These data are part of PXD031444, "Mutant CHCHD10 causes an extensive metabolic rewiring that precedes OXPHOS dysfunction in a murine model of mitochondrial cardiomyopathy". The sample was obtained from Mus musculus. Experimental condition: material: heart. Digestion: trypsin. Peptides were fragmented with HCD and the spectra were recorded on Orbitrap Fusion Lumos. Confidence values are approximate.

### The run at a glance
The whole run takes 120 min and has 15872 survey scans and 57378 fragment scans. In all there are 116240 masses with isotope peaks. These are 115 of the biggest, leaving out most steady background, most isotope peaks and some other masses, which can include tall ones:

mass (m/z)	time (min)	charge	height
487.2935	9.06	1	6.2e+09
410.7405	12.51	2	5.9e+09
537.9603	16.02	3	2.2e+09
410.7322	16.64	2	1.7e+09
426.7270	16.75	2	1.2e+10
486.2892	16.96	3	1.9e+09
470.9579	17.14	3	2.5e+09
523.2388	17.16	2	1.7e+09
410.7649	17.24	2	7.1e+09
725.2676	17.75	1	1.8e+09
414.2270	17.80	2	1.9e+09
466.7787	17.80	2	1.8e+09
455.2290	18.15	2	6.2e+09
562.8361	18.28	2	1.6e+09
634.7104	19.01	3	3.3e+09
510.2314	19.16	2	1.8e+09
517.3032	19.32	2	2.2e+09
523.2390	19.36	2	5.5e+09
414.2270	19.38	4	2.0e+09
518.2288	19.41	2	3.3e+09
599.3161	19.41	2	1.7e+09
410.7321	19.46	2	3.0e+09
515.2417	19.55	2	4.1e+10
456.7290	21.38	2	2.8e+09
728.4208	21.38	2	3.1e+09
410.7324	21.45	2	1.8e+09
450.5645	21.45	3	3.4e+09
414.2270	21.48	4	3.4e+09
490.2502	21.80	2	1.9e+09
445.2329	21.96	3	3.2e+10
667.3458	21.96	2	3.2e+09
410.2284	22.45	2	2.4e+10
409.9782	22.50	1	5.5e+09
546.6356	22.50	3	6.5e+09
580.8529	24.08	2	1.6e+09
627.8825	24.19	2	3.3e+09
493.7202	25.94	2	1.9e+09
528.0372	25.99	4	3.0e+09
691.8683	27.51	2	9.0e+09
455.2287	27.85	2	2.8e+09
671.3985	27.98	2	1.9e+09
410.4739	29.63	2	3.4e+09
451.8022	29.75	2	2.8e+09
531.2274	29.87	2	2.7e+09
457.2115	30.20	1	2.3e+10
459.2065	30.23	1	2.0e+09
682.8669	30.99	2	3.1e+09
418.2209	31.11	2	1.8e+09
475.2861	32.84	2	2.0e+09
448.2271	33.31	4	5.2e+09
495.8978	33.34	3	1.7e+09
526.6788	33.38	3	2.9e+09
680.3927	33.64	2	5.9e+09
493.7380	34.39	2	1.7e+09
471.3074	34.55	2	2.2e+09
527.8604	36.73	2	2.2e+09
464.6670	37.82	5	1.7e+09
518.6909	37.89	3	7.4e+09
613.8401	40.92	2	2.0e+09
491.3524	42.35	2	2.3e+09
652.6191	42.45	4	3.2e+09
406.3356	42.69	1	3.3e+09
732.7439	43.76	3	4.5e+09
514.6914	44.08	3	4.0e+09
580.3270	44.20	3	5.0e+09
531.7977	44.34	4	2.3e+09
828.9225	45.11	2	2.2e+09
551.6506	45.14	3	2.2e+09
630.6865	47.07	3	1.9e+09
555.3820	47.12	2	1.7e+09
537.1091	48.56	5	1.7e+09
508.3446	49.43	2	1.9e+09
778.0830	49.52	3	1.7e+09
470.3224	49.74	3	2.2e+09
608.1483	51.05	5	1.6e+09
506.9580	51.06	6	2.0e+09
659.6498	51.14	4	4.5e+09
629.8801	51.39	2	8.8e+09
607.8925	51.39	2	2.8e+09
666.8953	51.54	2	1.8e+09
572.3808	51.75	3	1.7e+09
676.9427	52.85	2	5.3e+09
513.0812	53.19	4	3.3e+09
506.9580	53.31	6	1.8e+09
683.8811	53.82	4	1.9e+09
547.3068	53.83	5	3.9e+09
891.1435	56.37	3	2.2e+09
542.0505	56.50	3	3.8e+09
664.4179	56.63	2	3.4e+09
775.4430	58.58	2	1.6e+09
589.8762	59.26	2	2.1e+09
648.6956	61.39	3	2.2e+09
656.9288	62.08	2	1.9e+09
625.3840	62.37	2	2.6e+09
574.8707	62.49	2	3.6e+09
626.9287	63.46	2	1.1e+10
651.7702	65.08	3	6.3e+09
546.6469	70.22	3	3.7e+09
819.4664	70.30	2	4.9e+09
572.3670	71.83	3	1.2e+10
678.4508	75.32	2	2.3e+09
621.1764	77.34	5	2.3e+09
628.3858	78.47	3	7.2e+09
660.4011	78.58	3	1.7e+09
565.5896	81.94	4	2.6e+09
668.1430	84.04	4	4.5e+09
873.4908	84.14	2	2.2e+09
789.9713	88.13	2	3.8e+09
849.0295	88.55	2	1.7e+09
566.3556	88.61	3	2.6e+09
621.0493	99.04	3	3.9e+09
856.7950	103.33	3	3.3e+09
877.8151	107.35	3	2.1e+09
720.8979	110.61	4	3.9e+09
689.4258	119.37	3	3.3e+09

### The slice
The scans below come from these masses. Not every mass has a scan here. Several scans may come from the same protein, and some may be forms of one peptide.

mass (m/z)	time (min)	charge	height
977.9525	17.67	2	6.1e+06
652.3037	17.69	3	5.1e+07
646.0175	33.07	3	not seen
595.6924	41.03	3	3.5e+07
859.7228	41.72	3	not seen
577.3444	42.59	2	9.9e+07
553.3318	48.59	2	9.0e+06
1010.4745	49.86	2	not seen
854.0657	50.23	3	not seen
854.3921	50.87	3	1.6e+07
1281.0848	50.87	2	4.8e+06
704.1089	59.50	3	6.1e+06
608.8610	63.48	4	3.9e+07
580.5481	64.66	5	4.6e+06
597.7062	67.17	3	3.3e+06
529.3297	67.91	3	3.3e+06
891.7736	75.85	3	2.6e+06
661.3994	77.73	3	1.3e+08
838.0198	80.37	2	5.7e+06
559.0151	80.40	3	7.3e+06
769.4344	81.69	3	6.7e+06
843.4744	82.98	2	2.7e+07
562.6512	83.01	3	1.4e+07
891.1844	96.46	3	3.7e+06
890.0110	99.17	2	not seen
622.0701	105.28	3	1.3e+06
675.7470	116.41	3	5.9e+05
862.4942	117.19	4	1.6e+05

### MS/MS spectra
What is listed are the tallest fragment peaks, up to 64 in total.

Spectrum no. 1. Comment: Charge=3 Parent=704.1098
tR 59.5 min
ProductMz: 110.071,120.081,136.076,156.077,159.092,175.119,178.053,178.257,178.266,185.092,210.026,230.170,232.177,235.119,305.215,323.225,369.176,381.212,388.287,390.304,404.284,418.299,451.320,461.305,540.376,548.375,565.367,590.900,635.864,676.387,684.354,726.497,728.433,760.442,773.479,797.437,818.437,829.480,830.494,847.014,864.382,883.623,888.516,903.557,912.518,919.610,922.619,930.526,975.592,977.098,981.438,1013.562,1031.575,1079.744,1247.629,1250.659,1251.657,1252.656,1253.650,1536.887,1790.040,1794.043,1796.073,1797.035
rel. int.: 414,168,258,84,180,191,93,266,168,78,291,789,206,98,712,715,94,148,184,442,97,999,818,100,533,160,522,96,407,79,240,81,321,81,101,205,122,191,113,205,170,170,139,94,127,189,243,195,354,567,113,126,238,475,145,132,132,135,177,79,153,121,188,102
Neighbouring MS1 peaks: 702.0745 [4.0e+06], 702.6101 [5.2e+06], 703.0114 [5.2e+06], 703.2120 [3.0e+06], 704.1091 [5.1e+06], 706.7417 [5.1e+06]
Plausible peptides:
- [TMTpro]-IFYTTTPVK[TMTpro]K[TMTpro] | 99%
From: Endoribonuclease LACTB2 (Lactb2, Q99KR3)
Assigned peaks:
b1: 418.30
y1: 451.32
whole tag: 305.22
y4++: 540.38
b2: 565.37
y4: 1079.74
a1: 390.30
b3: 728.43
immonium Y: 136.08
b6: 1031.58
y9++: 847.01
b5: 930.53
b4: 829.48
y2: 883.62
immonium F: 120.08
b5-H2O: 912.52
b6-H2O: 1013.56
y8++: 773.48
y5++: 590.90

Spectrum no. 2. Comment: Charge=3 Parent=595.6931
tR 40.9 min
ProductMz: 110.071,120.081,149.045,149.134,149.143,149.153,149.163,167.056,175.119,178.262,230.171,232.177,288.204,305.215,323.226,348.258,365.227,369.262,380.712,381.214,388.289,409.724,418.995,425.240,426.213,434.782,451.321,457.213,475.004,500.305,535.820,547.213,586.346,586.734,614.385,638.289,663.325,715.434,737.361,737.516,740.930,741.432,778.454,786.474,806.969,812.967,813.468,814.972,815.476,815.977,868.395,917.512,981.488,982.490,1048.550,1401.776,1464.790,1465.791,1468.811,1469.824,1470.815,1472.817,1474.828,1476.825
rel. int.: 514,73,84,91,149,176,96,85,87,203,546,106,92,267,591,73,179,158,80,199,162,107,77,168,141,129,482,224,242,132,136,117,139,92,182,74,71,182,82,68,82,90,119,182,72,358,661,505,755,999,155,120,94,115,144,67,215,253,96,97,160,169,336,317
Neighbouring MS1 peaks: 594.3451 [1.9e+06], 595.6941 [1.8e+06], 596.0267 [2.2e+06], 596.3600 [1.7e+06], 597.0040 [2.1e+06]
Plausible peptides:
- [TMTpro]-K[TMTpro]MMATYK[TMTpro] | 99%
From: Succinate dehydrogenase [ubiquinone] iron-sulfur subunit, mitochondrial (Sdhb, Q9CQA3)
Assigned peaks:
y1: 451.32
whole tag: 305.22
y2: 614.39
y4: 786.47
y3: 715.43
b1++: 369.26
y6: 1048.55
b5++: 586.35
b4++: 535.82
b3++: 500.31
b2++: 434.78
y5: 917.51
b1: 737.52

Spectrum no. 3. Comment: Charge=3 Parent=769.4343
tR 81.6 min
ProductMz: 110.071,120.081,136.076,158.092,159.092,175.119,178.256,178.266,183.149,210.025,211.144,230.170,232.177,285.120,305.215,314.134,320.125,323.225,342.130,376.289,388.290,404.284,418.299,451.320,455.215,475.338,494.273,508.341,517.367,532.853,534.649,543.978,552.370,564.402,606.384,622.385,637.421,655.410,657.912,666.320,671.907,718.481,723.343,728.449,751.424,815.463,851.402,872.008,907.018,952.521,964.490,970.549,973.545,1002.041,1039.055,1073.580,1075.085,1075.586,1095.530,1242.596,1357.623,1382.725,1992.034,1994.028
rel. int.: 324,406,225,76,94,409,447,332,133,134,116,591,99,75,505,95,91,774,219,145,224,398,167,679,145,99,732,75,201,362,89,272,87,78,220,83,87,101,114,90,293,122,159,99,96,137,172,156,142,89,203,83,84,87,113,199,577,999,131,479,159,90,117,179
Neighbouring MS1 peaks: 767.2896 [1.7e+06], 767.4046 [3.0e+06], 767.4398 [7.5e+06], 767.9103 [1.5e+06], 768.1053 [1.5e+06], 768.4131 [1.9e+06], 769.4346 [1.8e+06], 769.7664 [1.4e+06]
Plausible peptides:
- [TMTpro]-VIK[TMTpro]DFMIQGGDFTAR | 99%
From: Peptidyl-prolyl cis-trans isomerase C (Ppic, P30412)
Assigned peaks:
y4: 494.27
whole tag: 305.22
y11: 1242.60
y1: 175.12
immonium F: 120.08
b1: 404.28
b4++: 532.85
b6++: 671.91
b5++: 606.38
y9: 964.49
b2: 517.37
y8: 851.40
y12: 1357.62
y7: 723.34
a1: 376.29
b11++: 907.02
y10: 1095.53
b3++: 475.34
b7++: 728.45
int GDF: 320.13
y6: 666.32
y1-NH3: 158.09

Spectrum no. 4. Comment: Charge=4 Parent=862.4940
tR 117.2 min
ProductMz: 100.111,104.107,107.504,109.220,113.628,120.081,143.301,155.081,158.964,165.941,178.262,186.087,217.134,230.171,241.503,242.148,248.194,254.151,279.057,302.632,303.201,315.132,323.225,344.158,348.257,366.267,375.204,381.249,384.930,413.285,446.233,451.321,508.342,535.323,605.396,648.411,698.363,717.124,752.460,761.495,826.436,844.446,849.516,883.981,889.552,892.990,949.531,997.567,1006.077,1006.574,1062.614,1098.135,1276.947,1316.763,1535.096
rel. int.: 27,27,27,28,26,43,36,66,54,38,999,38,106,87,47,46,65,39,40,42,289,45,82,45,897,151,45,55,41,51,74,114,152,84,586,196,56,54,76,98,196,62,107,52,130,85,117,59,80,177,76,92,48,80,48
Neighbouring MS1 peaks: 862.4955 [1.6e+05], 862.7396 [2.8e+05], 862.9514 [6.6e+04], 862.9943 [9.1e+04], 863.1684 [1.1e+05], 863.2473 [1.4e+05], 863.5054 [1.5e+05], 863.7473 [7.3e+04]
Plausible peptides:
- [TMTpro]-MVLLQGGEALPFSHLILATGSTGPFPGK[TMTpro] | 99%
From: Ferroptosis suppressor protein 1 (Aifm2, Q8BUE4)
Assigned peaks:
y3: 605.40
y3++: 303.20
b3: 648.41
b16++ iso1: 1006.57
y2: 508.34
b5: 889.55
b15++: 949.53
y1: 451.32
y5: 849.52
b4: 761.50
b18++: 1098.14
b14++: 892.99
b2: 535.32
b16++: 1006.08
b10: 1316.76
y4: 752.46
b17++: 1062.61
b16-NH3++: 997.57
b14-H2O++: 883.98
int GGEA: 315.13
immonium F: 120.08

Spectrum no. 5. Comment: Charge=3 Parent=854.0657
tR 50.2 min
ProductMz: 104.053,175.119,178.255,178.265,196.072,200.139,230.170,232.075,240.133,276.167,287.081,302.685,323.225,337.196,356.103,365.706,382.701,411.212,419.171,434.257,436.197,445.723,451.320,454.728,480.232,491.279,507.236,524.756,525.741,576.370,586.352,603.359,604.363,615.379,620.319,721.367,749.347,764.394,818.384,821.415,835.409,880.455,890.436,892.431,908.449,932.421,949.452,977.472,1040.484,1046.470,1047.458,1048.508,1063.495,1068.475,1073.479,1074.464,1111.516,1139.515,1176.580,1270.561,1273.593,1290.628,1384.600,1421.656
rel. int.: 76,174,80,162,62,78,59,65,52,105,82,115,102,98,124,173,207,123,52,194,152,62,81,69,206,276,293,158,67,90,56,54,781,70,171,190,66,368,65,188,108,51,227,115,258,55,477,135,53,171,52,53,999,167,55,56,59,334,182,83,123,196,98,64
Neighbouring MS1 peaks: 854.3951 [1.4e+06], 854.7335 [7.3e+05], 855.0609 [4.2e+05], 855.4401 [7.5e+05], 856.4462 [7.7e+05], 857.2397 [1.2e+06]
Plausible peptides:
- [TMTpro]-EGIC[Carbamidomethyl]GSC[Carbamidomethyl]AMNINGGNTLAC[Carbamidomethyl]TR | 99%
From: Succinate dehydrogenase [ubiquinone] iron-sulfur subunit, mitochondrial (Sdhb, Q9CQA3)
Assigned peaks:
y10: 1063.50
b3: 604.36
y9: 949.45
b4: 764.39
b8: 1139.52
y4: 507.24
b2: 491.28
b6: 908.45
b6-H2O: 890.44
y12: 1290.63
b1: 434.26
y6: 721.37
b5: 821.42
y11: 1176.58
y1: 175.12
y5: 620.32
y10-NH3: 1046.47
b7: 1068.48
y3: 436.20
y12-NH3: 1273.59
y8: 892.43
y7: 835.41
y2: 276.17
b10: 1384.60
a3: 576.37
b9: 1270.56
immonium M: 104.05
y7-NH3: 818.38
int C[Carbamidomethyl]A: 232.08
y13: 1421.66
a8: 1111.52
b3-H2O: 586.35
y9-NH3: 932.42
a7: 1040.48
y3-NH3: 419.17
a6: 880.46

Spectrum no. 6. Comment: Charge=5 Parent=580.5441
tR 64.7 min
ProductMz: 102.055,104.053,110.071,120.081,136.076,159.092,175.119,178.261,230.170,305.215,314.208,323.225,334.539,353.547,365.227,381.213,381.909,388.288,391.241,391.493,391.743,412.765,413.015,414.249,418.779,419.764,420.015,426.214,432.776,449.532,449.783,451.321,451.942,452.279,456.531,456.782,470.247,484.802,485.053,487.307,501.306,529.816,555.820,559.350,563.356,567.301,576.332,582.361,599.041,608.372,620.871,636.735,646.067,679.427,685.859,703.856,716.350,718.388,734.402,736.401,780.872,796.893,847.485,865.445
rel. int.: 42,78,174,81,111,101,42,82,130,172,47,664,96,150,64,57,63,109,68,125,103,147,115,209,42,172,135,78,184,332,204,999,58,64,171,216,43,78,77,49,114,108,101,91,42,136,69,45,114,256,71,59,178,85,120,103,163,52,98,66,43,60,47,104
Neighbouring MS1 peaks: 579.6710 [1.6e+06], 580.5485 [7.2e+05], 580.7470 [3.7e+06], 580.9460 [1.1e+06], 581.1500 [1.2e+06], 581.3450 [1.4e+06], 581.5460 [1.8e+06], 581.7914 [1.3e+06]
Plausible peptides: no peptide assigned

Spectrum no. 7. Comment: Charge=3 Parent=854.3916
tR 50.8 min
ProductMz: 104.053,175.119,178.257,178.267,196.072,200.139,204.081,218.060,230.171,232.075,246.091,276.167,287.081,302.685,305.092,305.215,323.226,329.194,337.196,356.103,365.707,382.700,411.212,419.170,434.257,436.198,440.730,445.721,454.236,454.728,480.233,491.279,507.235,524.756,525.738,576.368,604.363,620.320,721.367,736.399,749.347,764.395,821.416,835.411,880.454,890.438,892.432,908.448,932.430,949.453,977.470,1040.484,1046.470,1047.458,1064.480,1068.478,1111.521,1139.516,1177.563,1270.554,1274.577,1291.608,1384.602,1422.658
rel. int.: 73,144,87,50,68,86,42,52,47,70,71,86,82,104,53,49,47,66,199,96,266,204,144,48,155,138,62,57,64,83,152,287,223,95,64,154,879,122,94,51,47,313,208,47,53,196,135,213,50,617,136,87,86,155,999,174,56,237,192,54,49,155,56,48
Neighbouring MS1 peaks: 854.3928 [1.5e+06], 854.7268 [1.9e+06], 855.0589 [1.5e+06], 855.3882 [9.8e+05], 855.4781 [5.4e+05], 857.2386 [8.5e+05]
Against scan 5, this peptide measures about 0.98 Da heavier. Recurring here: scan 5's y2, y3, y4, y5, y6, y7, y8 and y9. Shifted by that mass: scan 5's y10 to 1064.48, y11 to 1177.56, y12 to 1291.61, y13 to 1422.66.
Plausible peptides:
- [TMTpro]-EGIC[Carbamidomethyl]GSC[Carbamidomethyl]AMNIN[Deamidated]GGNTLAC[Carbamidomethyl]TR | 99%
From: Succinate dehydrogenase [ubiquinone] iron-sulfur subunit, mitochondrial (Sdhb, Q9CQA3)
Assigned peaks:
y10: 1064.48
b3: 604.36
y9: 949.45
b4: 764.40
b2: 491.28
b8: 1139.52
y4: 507.24
b6: 908.45
b5: 821.42
b6-H2O: 890.44
y11: 1177.56
b7: 1068.48
b1: 434.26
y10-NH3: 1047.46
y12: 1291.61
a3: 576.37
y1: 175.12
y3: 436.20
y8: 892.43
y5: 620.32
y6: 721.37
a7: 1040.48
y10-H2O: 1046.47
y2: 276.17
int C[Carbamidomethyl]GS-H2O: 287.08
immonium M: 104.05
int MN: 246.09
int C[Carbamidomethyl]A: 232.08
a8: 1111.52
b10: 1384.60
b9: 1270.55
int C[Carbamidomethyl]GS: 305.09
a6: 880.45
int C[Carbamidomethyl]G: 218.06
a4: 736.40
y9-NH3: 932.43
y12-NH3: 1274.58
whole tag: 305.22
y3-NH3: 419.17
y13: 1422.66
y7: 835.41
int C[Carbamidomethyl]A-CO: 204.08

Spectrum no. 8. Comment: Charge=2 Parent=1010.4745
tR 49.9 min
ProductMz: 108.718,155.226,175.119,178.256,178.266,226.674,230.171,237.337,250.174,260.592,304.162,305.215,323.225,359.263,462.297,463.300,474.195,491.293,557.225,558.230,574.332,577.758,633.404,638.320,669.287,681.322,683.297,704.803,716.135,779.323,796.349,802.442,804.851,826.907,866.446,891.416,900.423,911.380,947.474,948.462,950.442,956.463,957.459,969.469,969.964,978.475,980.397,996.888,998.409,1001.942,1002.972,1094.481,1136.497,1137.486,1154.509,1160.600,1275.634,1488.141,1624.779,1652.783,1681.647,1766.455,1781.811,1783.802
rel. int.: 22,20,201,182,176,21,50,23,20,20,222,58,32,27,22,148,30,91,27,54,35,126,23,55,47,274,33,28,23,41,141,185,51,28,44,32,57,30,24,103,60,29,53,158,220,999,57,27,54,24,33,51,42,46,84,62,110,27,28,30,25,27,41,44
Plausible peptides:
- [TMTpro]-WM[Oxidation]IDSRDDFTEER | 99%
From: Succinate dehydrogenase [ubiquinone] iron-sulfur subunit, mitochondrial (Sdhb, Q9CQA3)
Assigned peaks:
prec-CH4SO++: 978.48
y5: 681.32
y2: 304.16
y1: 175.12
b4-CH4SO: 802.44
a1: 463.30
y6: 796.35
y9++: 577.76
b8-CH4SO: 1275.63
b1: 491.29
y9: 1154.51
b7-CH4SO: 1160.60
whole tag: 305.22
y9-NH3: 1137.49
b4: 866.45
y9-H2O: 1136.50
y6-NH3: 779.32
b2-CH4SO: 574.33
y11-NH3++: 683.30
b11-CH4SO: 1652.78
y7: 911.38
int DSRD: 474.20

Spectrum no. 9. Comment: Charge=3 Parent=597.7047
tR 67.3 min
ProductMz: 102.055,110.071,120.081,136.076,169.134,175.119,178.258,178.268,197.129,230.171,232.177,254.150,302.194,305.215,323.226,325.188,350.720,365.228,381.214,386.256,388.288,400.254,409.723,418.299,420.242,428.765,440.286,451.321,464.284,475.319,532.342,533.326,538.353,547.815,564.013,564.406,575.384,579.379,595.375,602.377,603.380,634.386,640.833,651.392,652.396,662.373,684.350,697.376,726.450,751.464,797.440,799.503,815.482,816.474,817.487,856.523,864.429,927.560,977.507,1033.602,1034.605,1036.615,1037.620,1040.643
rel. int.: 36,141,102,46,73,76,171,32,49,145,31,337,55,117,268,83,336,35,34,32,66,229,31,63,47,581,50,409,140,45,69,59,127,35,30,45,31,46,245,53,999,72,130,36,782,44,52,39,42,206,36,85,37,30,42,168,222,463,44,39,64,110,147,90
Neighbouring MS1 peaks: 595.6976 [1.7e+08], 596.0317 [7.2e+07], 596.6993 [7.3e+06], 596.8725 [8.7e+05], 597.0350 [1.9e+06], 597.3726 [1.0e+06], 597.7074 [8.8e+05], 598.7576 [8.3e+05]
Plausible peptides:
- [TMTpro]-GLGAPVGALVGGSK[TMTpro] | 99%
From: L-threonine aldolase (Tha1, Q6XPS7)
Assigned peaks:
b4: 603.38
y4: 652.40
b8: 927.56
y1: 451.32
int PVG: 254.15
y3: 595.38
y5: 751.46
b7: 856.52
y2: 538.35
whole tag: 305.22
b9: 1040.64
b6: 799.50
int GAPV: 325.19
int PV-CO: 169.13
y4-H2O: 634.39
b3: 532.34
int PV: 197.13
b2: 475.32
a4: 575.38

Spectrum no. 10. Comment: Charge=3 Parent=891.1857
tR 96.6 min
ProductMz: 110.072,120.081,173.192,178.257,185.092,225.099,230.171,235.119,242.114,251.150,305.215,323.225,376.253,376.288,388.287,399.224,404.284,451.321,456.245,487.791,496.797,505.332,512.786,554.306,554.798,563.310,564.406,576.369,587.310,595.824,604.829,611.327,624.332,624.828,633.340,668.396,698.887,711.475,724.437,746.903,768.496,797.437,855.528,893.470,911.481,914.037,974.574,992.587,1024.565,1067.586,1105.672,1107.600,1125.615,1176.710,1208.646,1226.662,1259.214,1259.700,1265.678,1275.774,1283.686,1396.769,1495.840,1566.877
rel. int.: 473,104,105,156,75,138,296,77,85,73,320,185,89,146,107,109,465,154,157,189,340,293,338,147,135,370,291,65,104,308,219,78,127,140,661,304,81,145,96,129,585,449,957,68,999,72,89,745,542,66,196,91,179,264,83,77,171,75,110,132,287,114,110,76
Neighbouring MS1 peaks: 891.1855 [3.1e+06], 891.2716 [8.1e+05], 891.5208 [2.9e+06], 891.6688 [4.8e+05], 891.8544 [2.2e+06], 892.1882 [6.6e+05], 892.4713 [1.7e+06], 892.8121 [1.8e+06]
Plausible peptides:
- [TMTpro]-VTYENLTTGIVAIHSGFK[TMTpro]L | 99%
From: 2-methoxy-6-polyprenyl-1,4-benzoquinol methylase, mitochondrial (Coq5, Q9CXI0)
Assigned peaks:
b5: 911.48
y5: 855.53
y6: 992.59
y4: 768.50
b6: 1024.57
immonium H: 110.07
b1: 404.28
b4: 797.44
y6++: 496.80
whole tag: 305.22
b3: 668.40
b2: 505.33
y2: 564.41
b9: 1283.69
y8: 1176.71
y7: 1105.67
y6-H2O++: 487.79
b7: 1125.62
a1: 376.29
y3: 711.48
int HS: 225.10
y9: 1275.77
b10: 1396.77
b11: 1495.84
b9-H2O: 1265.68
immonium F: 120.08
int SGFK[TMTpro]: 724.44
b7-H2O: 1107.60
y6-H2O: 974.57
b8-H2O: 1208.65
b8: 1226.66
b12: 1566.88
int IH: 251.15
b5-H2O: 893.47

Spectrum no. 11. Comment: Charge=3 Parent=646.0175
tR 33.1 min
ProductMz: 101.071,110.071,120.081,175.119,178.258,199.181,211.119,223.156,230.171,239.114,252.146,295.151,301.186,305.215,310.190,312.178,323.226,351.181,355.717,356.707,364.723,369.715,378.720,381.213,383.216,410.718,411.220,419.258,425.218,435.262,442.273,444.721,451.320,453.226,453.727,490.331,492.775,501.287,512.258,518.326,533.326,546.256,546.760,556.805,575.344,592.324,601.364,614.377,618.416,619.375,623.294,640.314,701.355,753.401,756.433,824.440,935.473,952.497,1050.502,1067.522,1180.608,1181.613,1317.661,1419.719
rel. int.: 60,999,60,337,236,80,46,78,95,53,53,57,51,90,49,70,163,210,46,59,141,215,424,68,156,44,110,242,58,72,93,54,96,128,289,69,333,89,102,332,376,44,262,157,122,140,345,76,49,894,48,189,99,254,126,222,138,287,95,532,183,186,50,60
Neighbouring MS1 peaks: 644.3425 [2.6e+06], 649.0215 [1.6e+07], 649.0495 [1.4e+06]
Plausible peptides:
- [TMTpro]-NVTHIDQALQEAHR | 99%
From: 2-methoxy-6-polyprenyl-1,4-benzoquinol methylase, mitochondrial (Coq5, Q9CXI0)
Assigned peaks:
immonium H: 110.07
b3: 619.38
y9: 1067.52
b4++: 378.72
b3-H2O: 601.36
y1: 175.12
b6++: 492.78
b2: 518.33
y8: 952.50
y6: 753.40
b1: 419.26
y7: 824.44
b4-H2O++: 369.72
y5: 640.31
y10 iso1: 1181.61
y10: 1180.61
b7++: 556.81
y3: 383.22
b8++: 592.32
y8-NH3: 935.47
b4: 756.43
y4: 512.26
y12-NH3++: 701.36
y9-NH3: 1050.50
whole tag: 305.22
b5++: 435.26
y2: 312.18
a2: 490.33
immonium Q: 101.07
y2-NH3: 295.15
int TH: 239.11
y11: 1317.66
y5-NH3: 623.29
int TH-CO: 211.12

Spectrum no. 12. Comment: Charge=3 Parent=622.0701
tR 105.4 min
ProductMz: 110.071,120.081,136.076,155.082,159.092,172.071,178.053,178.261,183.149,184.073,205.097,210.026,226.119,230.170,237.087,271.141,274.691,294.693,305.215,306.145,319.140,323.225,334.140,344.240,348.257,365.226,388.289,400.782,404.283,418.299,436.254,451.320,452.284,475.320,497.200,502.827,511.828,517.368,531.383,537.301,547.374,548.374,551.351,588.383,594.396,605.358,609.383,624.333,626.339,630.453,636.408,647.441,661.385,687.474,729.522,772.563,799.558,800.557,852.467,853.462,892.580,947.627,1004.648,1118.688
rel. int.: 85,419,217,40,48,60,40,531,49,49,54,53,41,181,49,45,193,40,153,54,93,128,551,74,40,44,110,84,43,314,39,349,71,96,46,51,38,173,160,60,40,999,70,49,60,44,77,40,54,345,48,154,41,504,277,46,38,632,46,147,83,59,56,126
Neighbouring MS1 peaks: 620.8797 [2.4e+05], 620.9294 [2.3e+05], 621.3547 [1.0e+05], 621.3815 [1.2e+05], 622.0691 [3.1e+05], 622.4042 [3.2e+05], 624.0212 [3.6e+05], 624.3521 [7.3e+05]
Plausible peptides:
- [TMTpro]-IVIGLFGNVVPK[TMTpro] | 99%
From: Peptidyl-prolyl cis-trans isomerase C (Ppic, P30412)
Assigned peaks:
y2: 548.37
b5: 800.56
b4: 687.47
immonium F: 120.08
y1: 451.32
b3: 630.45
b1: 418.30
y2++: 274.69
b2: 517.37
y3: 647.44
whole tag: 305.22
b8: 1118.69
int FGN: 319.14
int GN: 172.07
b6: 947.63
b7: 1004.65
int FG: 205.10
a5: 772.56
int GNV: 271.14

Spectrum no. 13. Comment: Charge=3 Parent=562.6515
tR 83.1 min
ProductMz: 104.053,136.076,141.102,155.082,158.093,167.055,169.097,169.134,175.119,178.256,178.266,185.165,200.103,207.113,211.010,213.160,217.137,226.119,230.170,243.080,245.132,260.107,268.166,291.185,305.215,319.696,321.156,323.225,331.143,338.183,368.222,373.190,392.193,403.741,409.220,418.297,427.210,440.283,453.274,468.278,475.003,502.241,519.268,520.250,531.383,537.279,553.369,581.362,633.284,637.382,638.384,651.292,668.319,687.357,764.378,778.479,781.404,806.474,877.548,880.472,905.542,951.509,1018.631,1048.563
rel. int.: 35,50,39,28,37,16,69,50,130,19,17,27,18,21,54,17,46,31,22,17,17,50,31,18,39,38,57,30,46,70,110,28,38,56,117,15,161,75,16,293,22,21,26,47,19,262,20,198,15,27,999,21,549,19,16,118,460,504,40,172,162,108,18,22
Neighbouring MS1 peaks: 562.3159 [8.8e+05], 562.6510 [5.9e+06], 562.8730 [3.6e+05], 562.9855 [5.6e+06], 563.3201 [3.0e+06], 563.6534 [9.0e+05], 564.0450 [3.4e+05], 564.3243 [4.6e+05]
Plausible peptides:
- [TMTpro]-YLGPAVLMQAYR | 99%
From: Succinate dehydrogenase [ubiquinone] iron-sulfur subunit, mitochondrial (Sdhb, Q9CQA3)
Assigned peaks:
b3: 638.38
y5: 668.32
b5: 806.47
y6: 781.40
b1: 468.28
y4: 537.28
b2: 581.36
y7: 880.47
b6: 905.54
y1: 175.12
a5: 778.48
y3: 409.22
y8: 951.51
a1: 440.28
y2: 338.18
int PA: 169.10
y2-NH3: 321.16
int MQ: 260.11
immonium Y: 136.08
y4-NH3: 520.25
int MQA: 331.14
int LM-CO: 217.14
a6: 877.55
whole tag: 305.22
int PA-CO: 141.10
y3-NH3: 392.19
y1-NH3: 158.09
immonium M: 104.05
int LGP: 268.17
int GPA: 226.12
int LMQ: 373.19
int GP: 155.08
int VL-CO: 185.17
y4-H2O: 519.27
y9: 1048.56
y5-NH3: 651.29
a2: 553.37
int QA: 200.10
b7: 1018.63
int VL: 213.16
int LM: 245.13
y6-NH3: 764.38

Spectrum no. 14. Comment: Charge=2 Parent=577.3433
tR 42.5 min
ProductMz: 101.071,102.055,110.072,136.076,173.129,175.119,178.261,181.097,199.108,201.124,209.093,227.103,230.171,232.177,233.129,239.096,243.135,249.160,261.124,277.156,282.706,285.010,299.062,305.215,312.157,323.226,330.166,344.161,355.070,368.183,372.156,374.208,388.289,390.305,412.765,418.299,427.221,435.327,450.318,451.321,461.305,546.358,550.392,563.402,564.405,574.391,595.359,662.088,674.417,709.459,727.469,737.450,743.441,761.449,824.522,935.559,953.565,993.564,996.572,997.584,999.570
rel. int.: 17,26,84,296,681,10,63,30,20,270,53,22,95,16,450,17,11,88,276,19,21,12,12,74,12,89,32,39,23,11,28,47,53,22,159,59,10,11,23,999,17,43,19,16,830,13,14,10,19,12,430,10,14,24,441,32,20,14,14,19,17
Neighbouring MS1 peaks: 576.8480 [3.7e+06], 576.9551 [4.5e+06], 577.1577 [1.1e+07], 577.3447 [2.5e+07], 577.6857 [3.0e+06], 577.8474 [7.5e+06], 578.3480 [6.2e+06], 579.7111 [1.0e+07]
Plausible peptides:
- SIEPYLK[TMTpro] | 98%
From: Succinate dehydrogenase [ubiquinone] iron-sulfur subunit, mitochondrial (Sdhb, Q9CQA3)
Assigned peaks:
y1: 451.32
y2: 564.41
a2: 173.13
int PY-CO: 233.13
y4: 824.52
y3: 727.47
immonium Y: 136.08
int PY: 261.12
b2: 201.12
y4++: 412.77
int YL-CO: 249.16
whole tag: 305.22
int EP-H2O: 209.09
int PYL: 374.21
b3: 330.17
y5-H2O: 935.56
immonium E: 102.06
int EP: 227.10
int EP-CO: 199.11
y5: 953.57
int YL: 277.16
b3-H2O: 312.16
y3-H2O: 709.46
int IE: 243.14
b4: 427.22

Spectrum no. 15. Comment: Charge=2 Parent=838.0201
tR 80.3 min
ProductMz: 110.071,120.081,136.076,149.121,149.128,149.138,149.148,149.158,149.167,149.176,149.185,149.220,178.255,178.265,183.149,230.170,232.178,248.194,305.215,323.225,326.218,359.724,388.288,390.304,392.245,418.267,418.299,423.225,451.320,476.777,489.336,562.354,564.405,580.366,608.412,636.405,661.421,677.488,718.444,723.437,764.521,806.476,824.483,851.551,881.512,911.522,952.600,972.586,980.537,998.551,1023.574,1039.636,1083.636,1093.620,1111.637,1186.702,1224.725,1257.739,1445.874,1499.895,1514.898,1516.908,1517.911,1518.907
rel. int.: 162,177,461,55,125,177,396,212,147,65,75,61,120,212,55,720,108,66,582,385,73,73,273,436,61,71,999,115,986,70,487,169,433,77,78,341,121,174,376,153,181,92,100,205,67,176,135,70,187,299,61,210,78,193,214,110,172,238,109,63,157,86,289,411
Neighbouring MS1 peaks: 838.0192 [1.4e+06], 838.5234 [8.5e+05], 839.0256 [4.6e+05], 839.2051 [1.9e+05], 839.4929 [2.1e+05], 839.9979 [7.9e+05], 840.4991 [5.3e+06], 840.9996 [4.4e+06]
Plausible peptides:
- [TMTpro]-IAFSTSSLLK[TMTpro] | 99%
From: Acyl-coenzyme A thioesterase 9, mitochondrial (Acot9, Q9R0X4) (or a close relative)
Assigned peaks:
b1: 418.30
y1: 451.32
whole tag: 305.22
b2: 489.34
a1: 390.30
y2: 564.41
b3: 636.41
b7: 998.55
y9: 1257.74
b8: 1111.64
y7: 1039.64
y5: 851.55
b8-H2O: 1093.62
b7-H2O: 980.54
y4: 764.52
immonium F: 120.08
b6: 911.52
y3: 677.49
b9: 1224.73
b4: 723.44
y6: 952.60
y8: 1186.70
b5: 824.48
b5-H2O: 806.48
a8: 1083.64
a3: 608.41

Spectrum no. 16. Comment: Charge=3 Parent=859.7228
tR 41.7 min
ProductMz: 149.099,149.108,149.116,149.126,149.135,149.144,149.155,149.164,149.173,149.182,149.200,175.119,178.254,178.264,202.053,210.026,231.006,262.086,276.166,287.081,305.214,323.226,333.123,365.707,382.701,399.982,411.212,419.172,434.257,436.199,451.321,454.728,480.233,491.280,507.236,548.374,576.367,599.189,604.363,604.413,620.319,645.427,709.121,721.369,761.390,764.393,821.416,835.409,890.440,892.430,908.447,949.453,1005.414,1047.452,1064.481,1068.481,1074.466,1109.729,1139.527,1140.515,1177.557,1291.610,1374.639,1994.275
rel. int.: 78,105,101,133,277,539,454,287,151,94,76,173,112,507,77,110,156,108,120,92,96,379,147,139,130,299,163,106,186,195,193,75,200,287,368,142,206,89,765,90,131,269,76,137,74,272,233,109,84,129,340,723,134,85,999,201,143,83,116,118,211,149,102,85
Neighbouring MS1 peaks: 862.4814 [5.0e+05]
Against scan 7, the neutral mass is about 15.99 Da heavier. Recurring here: scan 7's y5, y6, y7, y8, y9, y10, y11 and y12.
Plausible peptides:
- [TMTpro]-EGIC[Carbamidomethyl]GSC[Carbamidomethyl]AM[Oxidation]NIN[Deamidated]GGNTLAC[Carbamidomethyl]TR | 99%
From: Succinate dehydrogenase [ubiquinone] iron-sulfur subunit, mitochondrial (Sdhb, Q9CQA3)
Assigned peaks:
y10: 1064.48
b3: 604.36
y9: 949.45
y4: 507.24
b6: 908.45
b2: 491.28
b4: 764.39
b5: 821.42
y11: 1177.56
a3: 576.37
b7: 1068.48
y3: 436.20
b1: 434.26
y1: 175.12
y12: 1291.61
int AM[Oxidation]N: 333.12
y6: 721.37
y5: 620.32
y8: 892.43
y2: 276.17
b8: 1139.53
y7: 835.41
int M[Oxidation]N: 262.09
y3-NH3: 419.17
y13-CH4SO: 1374.64
whole tag: 305.21
y10-NH3: 1047.45
b6-H2O: 890.44

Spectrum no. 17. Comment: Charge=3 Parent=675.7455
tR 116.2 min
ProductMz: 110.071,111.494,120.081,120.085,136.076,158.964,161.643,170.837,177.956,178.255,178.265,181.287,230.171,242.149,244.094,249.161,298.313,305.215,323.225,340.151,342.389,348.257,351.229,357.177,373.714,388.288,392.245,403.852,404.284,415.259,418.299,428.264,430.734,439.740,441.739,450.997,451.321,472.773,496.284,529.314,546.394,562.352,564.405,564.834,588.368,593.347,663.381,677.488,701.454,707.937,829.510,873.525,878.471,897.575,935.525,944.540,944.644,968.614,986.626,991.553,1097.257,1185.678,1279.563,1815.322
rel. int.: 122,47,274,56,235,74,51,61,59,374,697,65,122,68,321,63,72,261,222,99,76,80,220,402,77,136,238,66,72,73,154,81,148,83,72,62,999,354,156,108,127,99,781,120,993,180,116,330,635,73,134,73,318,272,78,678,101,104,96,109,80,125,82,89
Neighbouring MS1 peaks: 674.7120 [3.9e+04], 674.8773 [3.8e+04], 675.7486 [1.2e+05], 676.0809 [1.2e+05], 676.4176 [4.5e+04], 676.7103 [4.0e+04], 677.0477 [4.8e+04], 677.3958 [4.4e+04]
Plausible peptides:
- [TMTpro]-SPVLQDIAGYLLK[TMTpro] | 99%
From: Apolipoprotein B-100 (Apob, E9Q414)
Assigned peaks:
y1: 451.32
b3: 588.37
y2: 564.41
b6: 944.54
b4: 701.45
int LQD: 357.18
y3: 677.49
int QD: 244.09
y5: 897.58
whole tag: 305.22
b1: 392.25
immonium Y: 136.08
b5: 829.51
y2-H2O: 546.39
b9: 1185.68
y6: 968.61
int LQ: 242.15

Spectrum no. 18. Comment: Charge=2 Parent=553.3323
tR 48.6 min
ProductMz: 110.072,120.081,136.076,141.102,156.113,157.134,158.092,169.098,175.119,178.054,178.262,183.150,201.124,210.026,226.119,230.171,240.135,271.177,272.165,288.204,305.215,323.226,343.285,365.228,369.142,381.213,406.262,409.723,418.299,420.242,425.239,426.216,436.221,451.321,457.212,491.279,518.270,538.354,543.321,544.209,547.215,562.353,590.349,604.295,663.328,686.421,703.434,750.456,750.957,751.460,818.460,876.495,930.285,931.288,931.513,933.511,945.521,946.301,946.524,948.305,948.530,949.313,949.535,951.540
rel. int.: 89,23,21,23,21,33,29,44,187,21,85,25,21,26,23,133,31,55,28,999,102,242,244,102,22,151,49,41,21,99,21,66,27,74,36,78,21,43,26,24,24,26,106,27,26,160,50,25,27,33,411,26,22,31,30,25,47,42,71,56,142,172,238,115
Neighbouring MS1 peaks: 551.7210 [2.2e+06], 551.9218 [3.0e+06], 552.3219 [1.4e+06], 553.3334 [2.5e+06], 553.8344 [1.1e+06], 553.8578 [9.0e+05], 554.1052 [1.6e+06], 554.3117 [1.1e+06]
Plausible peptides:
- [TMTpro]-DAVLDLR | 98%
From: Tapasin (Tapbp, Q9R233)
Assigned peaks:
y2: 288.20
b5: 818.46
y1: 175.12
y6: 686.42
b3: 590.35
whole tag: 305.22
b1: 420.24
b2: 491.28
y2-NH3: 271.18
b4: 703.43
y1-NH3: 158.09
a3: 562.35

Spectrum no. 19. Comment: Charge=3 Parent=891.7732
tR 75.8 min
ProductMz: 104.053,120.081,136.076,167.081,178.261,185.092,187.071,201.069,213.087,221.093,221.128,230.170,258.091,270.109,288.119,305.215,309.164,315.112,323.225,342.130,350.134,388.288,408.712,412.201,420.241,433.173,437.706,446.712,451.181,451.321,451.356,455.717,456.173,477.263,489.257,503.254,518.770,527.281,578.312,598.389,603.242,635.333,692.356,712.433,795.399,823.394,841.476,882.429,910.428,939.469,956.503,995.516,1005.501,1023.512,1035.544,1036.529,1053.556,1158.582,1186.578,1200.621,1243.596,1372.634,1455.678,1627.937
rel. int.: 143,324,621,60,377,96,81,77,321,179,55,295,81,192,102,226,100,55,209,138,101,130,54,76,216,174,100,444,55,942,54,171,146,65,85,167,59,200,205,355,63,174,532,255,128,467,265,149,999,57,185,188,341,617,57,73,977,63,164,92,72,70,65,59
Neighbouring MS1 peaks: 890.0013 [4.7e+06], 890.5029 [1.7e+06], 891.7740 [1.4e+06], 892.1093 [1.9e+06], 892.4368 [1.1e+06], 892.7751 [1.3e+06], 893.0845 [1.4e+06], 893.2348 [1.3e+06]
Plausible peptides:
- [TMTpro]-DGTGGMSIYGETFPDENFK[TMTpro] | 99%
From: Peptidyl-prolyl cis-trans isomerase C (Ppic, P30412)
Assigned peaks:
b7: 910.43
y6: 1053.56
y1: 451.32
immonium Y: 136.08
b8: 1023.51
b5: 692.36
b6: 823.39
y2: 598.39
b8-H2O: 1005.50
immonium F: 120.08
int PD: 213.09
y4: 841.48
y3: 712.43
whole tag: 305.22
b1: 420.24
b3: 578.31
y6++: 527.28
int GET-H2O: 270.11
a8: 995.52
y5: 956.50
int YG: 221.09
b4: 635.33
b9: 1186.58
a7: 882.43
int PDEN: 456.17
immonium M: 104.05
int PDE: 342.13
a6: 795.40
int GET: 288.12
int YGE: 350.13
int PD-CO: 185.09
y7: 1200.62
int GE: 187.07
y6-NH3: 1036.53
b10: 1243.60
b11: 1372.63
b2: 477.26
b12-H2O: 1455.68
int PDENF: 603.24
a9: 1158.58
y6-NH3++: 518.77
y6-H2O: 1035.54
y5-NH3: 939.47
int YGET: 451.18

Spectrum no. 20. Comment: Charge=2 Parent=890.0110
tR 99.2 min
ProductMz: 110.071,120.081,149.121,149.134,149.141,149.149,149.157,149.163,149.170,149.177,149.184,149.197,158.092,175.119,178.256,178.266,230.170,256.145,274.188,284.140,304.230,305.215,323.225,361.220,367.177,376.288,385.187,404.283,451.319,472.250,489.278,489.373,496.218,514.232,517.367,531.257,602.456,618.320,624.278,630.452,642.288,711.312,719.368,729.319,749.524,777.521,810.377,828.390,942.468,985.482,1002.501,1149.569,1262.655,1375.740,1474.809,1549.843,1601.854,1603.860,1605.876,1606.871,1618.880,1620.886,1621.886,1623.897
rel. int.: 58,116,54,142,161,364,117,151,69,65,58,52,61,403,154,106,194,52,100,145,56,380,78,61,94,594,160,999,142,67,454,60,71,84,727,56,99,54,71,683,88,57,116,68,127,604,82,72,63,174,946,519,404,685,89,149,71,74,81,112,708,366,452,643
Plausible peptides:
- [TMTpro]-VLLFPWTEQSVR | 99%
From: L-threonine aldolase (Tha1, Q6XPS7)
Assigned peaks:
b1: 404.28
y8: 1002.50
b2: 517.37
y11: 1375.74
b3: 630.45
b4: 777.52
a1: 376.29
y9: 1149.57
y4: 489.28
y10: 1262.66
y1: 175.12
whole tag: 305.22
y8-NH3: 985.48
int PWT: 385.19
int PW: 284.14
a4: 749.52
y6: 719.37
immonium F: 120.08
y2: 274.19
a3: 602.46
int PWT-H2O: 367.18
int PWTEQ: 642.29
int PWTE: 514.23
int PWTEQS: 729.32
y4-NH3: 472.25
y3: 361.22
y1-NH3: 158.09
a2: 489.37
y5: 618.32
int PW-CO: 256.15

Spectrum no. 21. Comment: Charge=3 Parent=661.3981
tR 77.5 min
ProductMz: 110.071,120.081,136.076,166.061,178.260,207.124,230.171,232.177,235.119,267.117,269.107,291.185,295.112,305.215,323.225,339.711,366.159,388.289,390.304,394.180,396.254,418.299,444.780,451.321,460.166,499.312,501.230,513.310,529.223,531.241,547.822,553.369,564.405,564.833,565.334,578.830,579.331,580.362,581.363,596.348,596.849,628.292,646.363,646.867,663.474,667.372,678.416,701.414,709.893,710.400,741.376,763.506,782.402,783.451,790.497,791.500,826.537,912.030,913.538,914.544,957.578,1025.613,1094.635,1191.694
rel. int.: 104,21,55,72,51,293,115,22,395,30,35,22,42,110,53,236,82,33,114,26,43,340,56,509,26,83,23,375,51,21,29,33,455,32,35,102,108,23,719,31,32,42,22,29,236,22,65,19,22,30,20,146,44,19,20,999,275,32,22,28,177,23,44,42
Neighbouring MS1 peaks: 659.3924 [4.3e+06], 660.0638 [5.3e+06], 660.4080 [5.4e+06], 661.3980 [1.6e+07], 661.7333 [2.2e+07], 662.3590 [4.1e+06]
Plausible peptides:
- [TMTpro]-IYPLPHMYVIK[TMTpro] | 99%
From: Succinate dehydrogenase [ubiquinone] iron-sulfur subunit, mitochondrial (Sdhb, Q9CQA3)
Assigned peaks:
b4: 791.50
b2: 581.36
y1: 451.32
y2: 564.41
int PH: 235.12
b6++: 513.31
b1: 418.30
int PH-CO: 207.12
y4: 826.54
y3: 663.47
y5: 957.58
a4: 763.51
a1: 390.30
whole tag: 305.22
b7++ iso1: 579.33
immonium H: 110.07
b7++: 578.83
int PHM: 366.16
b3: 678.42
immonium Y: 136.08
int PHMY: 529.22
y6: 1094.64
y7: 1191.69
int PHMYV: 628.29
int MY: 295.11
int HM: 269.11
a2: 553.37
y7++ iso1: 596.85
y7++: 596.35
b9++ iso1: 710.40
int MY-CO: 267.12
y6++: 547.82
int MYV: 394.18
b6: 1025.61
b9++: 709.89
int HMYV: 531.24
int PHMYVI: 741.38
y9++: 701.41

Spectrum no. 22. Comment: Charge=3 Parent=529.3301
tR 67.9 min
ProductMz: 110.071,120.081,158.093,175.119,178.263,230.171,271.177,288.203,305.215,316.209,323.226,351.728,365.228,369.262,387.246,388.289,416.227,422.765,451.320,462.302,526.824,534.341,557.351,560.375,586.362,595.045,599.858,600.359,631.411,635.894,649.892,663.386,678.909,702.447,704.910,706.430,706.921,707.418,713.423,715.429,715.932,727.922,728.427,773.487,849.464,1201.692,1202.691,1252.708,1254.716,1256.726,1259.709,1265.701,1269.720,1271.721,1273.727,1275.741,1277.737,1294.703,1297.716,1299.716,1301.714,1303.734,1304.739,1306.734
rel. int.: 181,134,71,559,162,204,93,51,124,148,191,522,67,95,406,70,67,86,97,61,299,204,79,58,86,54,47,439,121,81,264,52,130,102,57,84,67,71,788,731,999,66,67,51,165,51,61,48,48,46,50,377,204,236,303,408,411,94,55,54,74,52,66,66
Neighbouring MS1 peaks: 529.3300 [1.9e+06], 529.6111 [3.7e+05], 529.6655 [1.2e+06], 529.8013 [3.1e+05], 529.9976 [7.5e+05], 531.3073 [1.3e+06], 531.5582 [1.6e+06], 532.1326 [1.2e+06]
Plausible peptides:
- [TMTpro]-K[TMTpro]WEFVLR | 99%
From: L-threonine aldolase (Tha1, Q6XPS7)
Assigned peaks:
y1: 175.12
b4++: 600.36
b3++: 526.82
b5++: 649.89
y4: 534.34
y6: 849.46
immonium F: 120.08
whole tag: 305.22
b1++: 369.26
y2-NH3: 271.18
b6++: 706.43
y1-NH3: 158.09
y6-H2O++: 416.23
b2++: 462.30
y5: 663.39
y2: 288.20

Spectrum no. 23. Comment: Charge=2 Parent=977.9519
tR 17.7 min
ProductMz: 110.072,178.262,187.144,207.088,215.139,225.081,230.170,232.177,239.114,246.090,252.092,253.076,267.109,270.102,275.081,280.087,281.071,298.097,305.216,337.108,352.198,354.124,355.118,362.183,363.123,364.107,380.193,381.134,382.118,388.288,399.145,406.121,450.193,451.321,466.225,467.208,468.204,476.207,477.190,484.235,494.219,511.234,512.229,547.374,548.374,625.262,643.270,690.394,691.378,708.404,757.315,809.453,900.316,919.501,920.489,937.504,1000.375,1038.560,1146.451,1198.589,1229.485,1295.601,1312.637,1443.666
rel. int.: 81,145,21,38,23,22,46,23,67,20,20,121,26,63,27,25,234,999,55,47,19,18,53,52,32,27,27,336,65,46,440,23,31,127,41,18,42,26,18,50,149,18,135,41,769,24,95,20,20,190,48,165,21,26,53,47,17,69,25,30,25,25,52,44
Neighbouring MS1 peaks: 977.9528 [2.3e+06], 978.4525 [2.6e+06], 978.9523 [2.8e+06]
Plausible peptides:
- C[Carbamidomethyl]HTIMNC[Carbamidomethyl]TQTC[Carbamidomethyl]PK[TMTpro] | 99%
From: Succinate dehydrogenase [ubiquinone] iron-sulfur subunit, mitochondrial (Sdhb, Q9CQA3)
Assigned peaks:
b2: 298.10
y2: 548.37
b3: 399.15
b3-H2O: 381.13
y3: 708.40
y4: 809.45
b4-H2O: 494.22
b4: 512.23
y1: 451.32
b5: 643.27
immonium H: 110.07
y6: 1038.56
int HT: 239.11
a2: 270.10
whole tag: 305.22
y5-NH3: 920.49
y8: 1312.64
a4: 484.24
b6: 757.32
y5: 937.50
y9: 1443.67
y7: 1198.59
int NC[Carbamidomethyl]: 275.08
y5-H2O: 919.50
b2-H2O: 280.09
b10-H2O: 1229.49
b9: 1146.45
y8-NH3: 1295.60
b5-H2O: 625.26
int MNC[Carbamidomethyl]: 406.12
int TI: 215.14
int TI-CO: 187.14
b7-NH3: 900.32
y3-NH3: 691.38
y3-H2O: 690.39
int MN: 246.09
int HTI: 352.20
b8-H2O: 1000.38

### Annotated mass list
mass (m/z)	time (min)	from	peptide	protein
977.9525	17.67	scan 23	C[Carbamidomethyl]HTIMNC[Carbamidomethyl]TQTC[Carbamidomethyl]PK[TMTpro]	Sdhb
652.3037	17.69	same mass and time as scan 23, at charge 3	C[Carbamidomethyl]HTIMNC[Carbamidomethyl]TQTC[Carbamidomethyl]PK[TMTpro]	Sdhb
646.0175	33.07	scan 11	[TMTpro]-NVTHIDQALQEAHR	Coq5
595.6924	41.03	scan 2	[TMTpro]-K[TMTpro]MMATYK[TMTpro]	Sdhb
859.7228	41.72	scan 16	[TMTpro]-EGIC[Carbamidomethyl]GSC[Carbamidomethyl]AM[Oxidation]NIN[Deamidated]GGNTLAC[Carbamidomethyl]TR	Sdhb
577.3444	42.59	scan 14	SIEPYLK[TMTpro]	Sdhb
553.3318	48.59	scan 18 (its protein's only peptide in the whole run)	[TMTpro]-DAVLDLR	Tapbp (rests on one peptide)
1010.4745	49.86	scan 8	[TMTpro]-WM[Oxidation]IDSRDDFTEER	Sdhb
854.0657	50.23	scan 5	[TMTpro]-EGIC[Carbamidomethyl]GSC[Carbamidomethyl]AMNINGGNTLAC[Carbamidomethyl]TR	Sdhb
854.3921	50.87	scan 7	[TMTpro]-EGIC[Carbamidomethyl]GSC[Carbamidomethyl]AMNIN[Deamidated]GGNTLAC[Carbamidomethyl]TR	Sdhb
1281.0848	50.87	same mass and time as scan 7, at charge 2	[TMTpro]-EGIC[Carbamidomethyl]GSC[Carbamidomethyl]AMNIN[Deamidated]GGNTLAC[Carbamidomethyl]TR	Sdhb
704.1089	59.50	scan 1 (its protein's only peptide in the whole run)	[TMTpro]-IFYTTTPVK[TMTpro]K[TMTpro]	Lactb2 (rests on one peptide)
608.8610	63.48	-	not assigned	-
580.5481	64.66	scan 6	not assigned	-
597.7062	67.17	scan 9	[TMTpro]-GLGAPVGALVGGSK[TMTpro]	Tha1
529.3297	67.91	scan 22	[TMTpro]-K[TMTpro]WEFVLR	Tha1
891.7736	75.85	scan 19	[TMTpro]-DGTGGMSIYGETFPDENFK[TMTpro]	Ppic
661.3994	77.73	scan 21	[TMTpro]-IYPLPHMYVIK[TMTpro]	Sdhb
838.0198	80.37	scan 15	[TMTpro]-IAFSTSSLLK[TMTpro]	Acot9 (or a close relative)
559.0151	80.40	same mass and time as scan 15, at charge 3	[TMTpro]-IAFSTSSLLK[TMTpro]	Acot9 (or a close relative)
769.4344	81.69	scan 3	[TMTpro]-VIK[TMTpro]DFMIQGGDFTAR	Ppic
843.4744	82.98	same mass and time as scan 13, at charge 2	[TMTpro]-YLGPAVLMQAYR	Sdhb
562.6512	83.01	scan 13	[TMTpro]-YLGPAVLMQAYR	Sdhb
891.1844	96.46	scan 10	[TMTpro]-VTYENLTTGIVAIHSGFK[TMTpro]L	Coq5
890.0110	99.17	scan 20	[TMTpro]-VLLFPWTEQSVR	Tha1
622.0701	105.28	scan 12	[TMTpro]-IVIGLFGNVVPK[TMTpro]	Ppic
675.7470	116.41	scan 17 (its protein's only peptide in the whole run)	[TMTpro]-SPVLQDIAGYLLK[TMTpro]	Apob (rests on one peptide)
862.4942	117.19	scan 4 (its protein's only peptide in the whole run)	[TMTpro]-MVLLQGGEALPFSHLILATGSTGPFPGK[TMTpro]	Aifm2 (rests on one peptide)

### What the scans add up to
- Scans 2, 5, 7, 8, 13, 14, 16, 21 and 23: 7 peptides of Succinate dehydrogenase [ubiquinone] iron-sulfur subunit, mitochondrial (Sdhb, Q9CQA3). These scans cover residues 97-117, 129-139, 154-160, 208-232, 245-257 and 270-276 of its 282 residues.
- Scans 3, 12 and 19: 3 peptides of Peptidyl-prolyl cis-trans isomerase C (Ppic, P30412). These scans cover residues 54-65 and 90-123 of its 212 residues.
- Scans 9, 20 and 22: 3 peptides of L-threonine aldolase (Tha1, Q6XPS7). These scans cover residues 243-256, 361-372 and 390-396 of its 400 residues.
- Scans 10 and 11: 2 peptides of 2-methoxy-6-polyprenyl-1,4-benzoquinol methylase, mitochondrial (Coq5, Q9CXI0). These scans cover residues 221-234 and 309-327 of its 327 residues.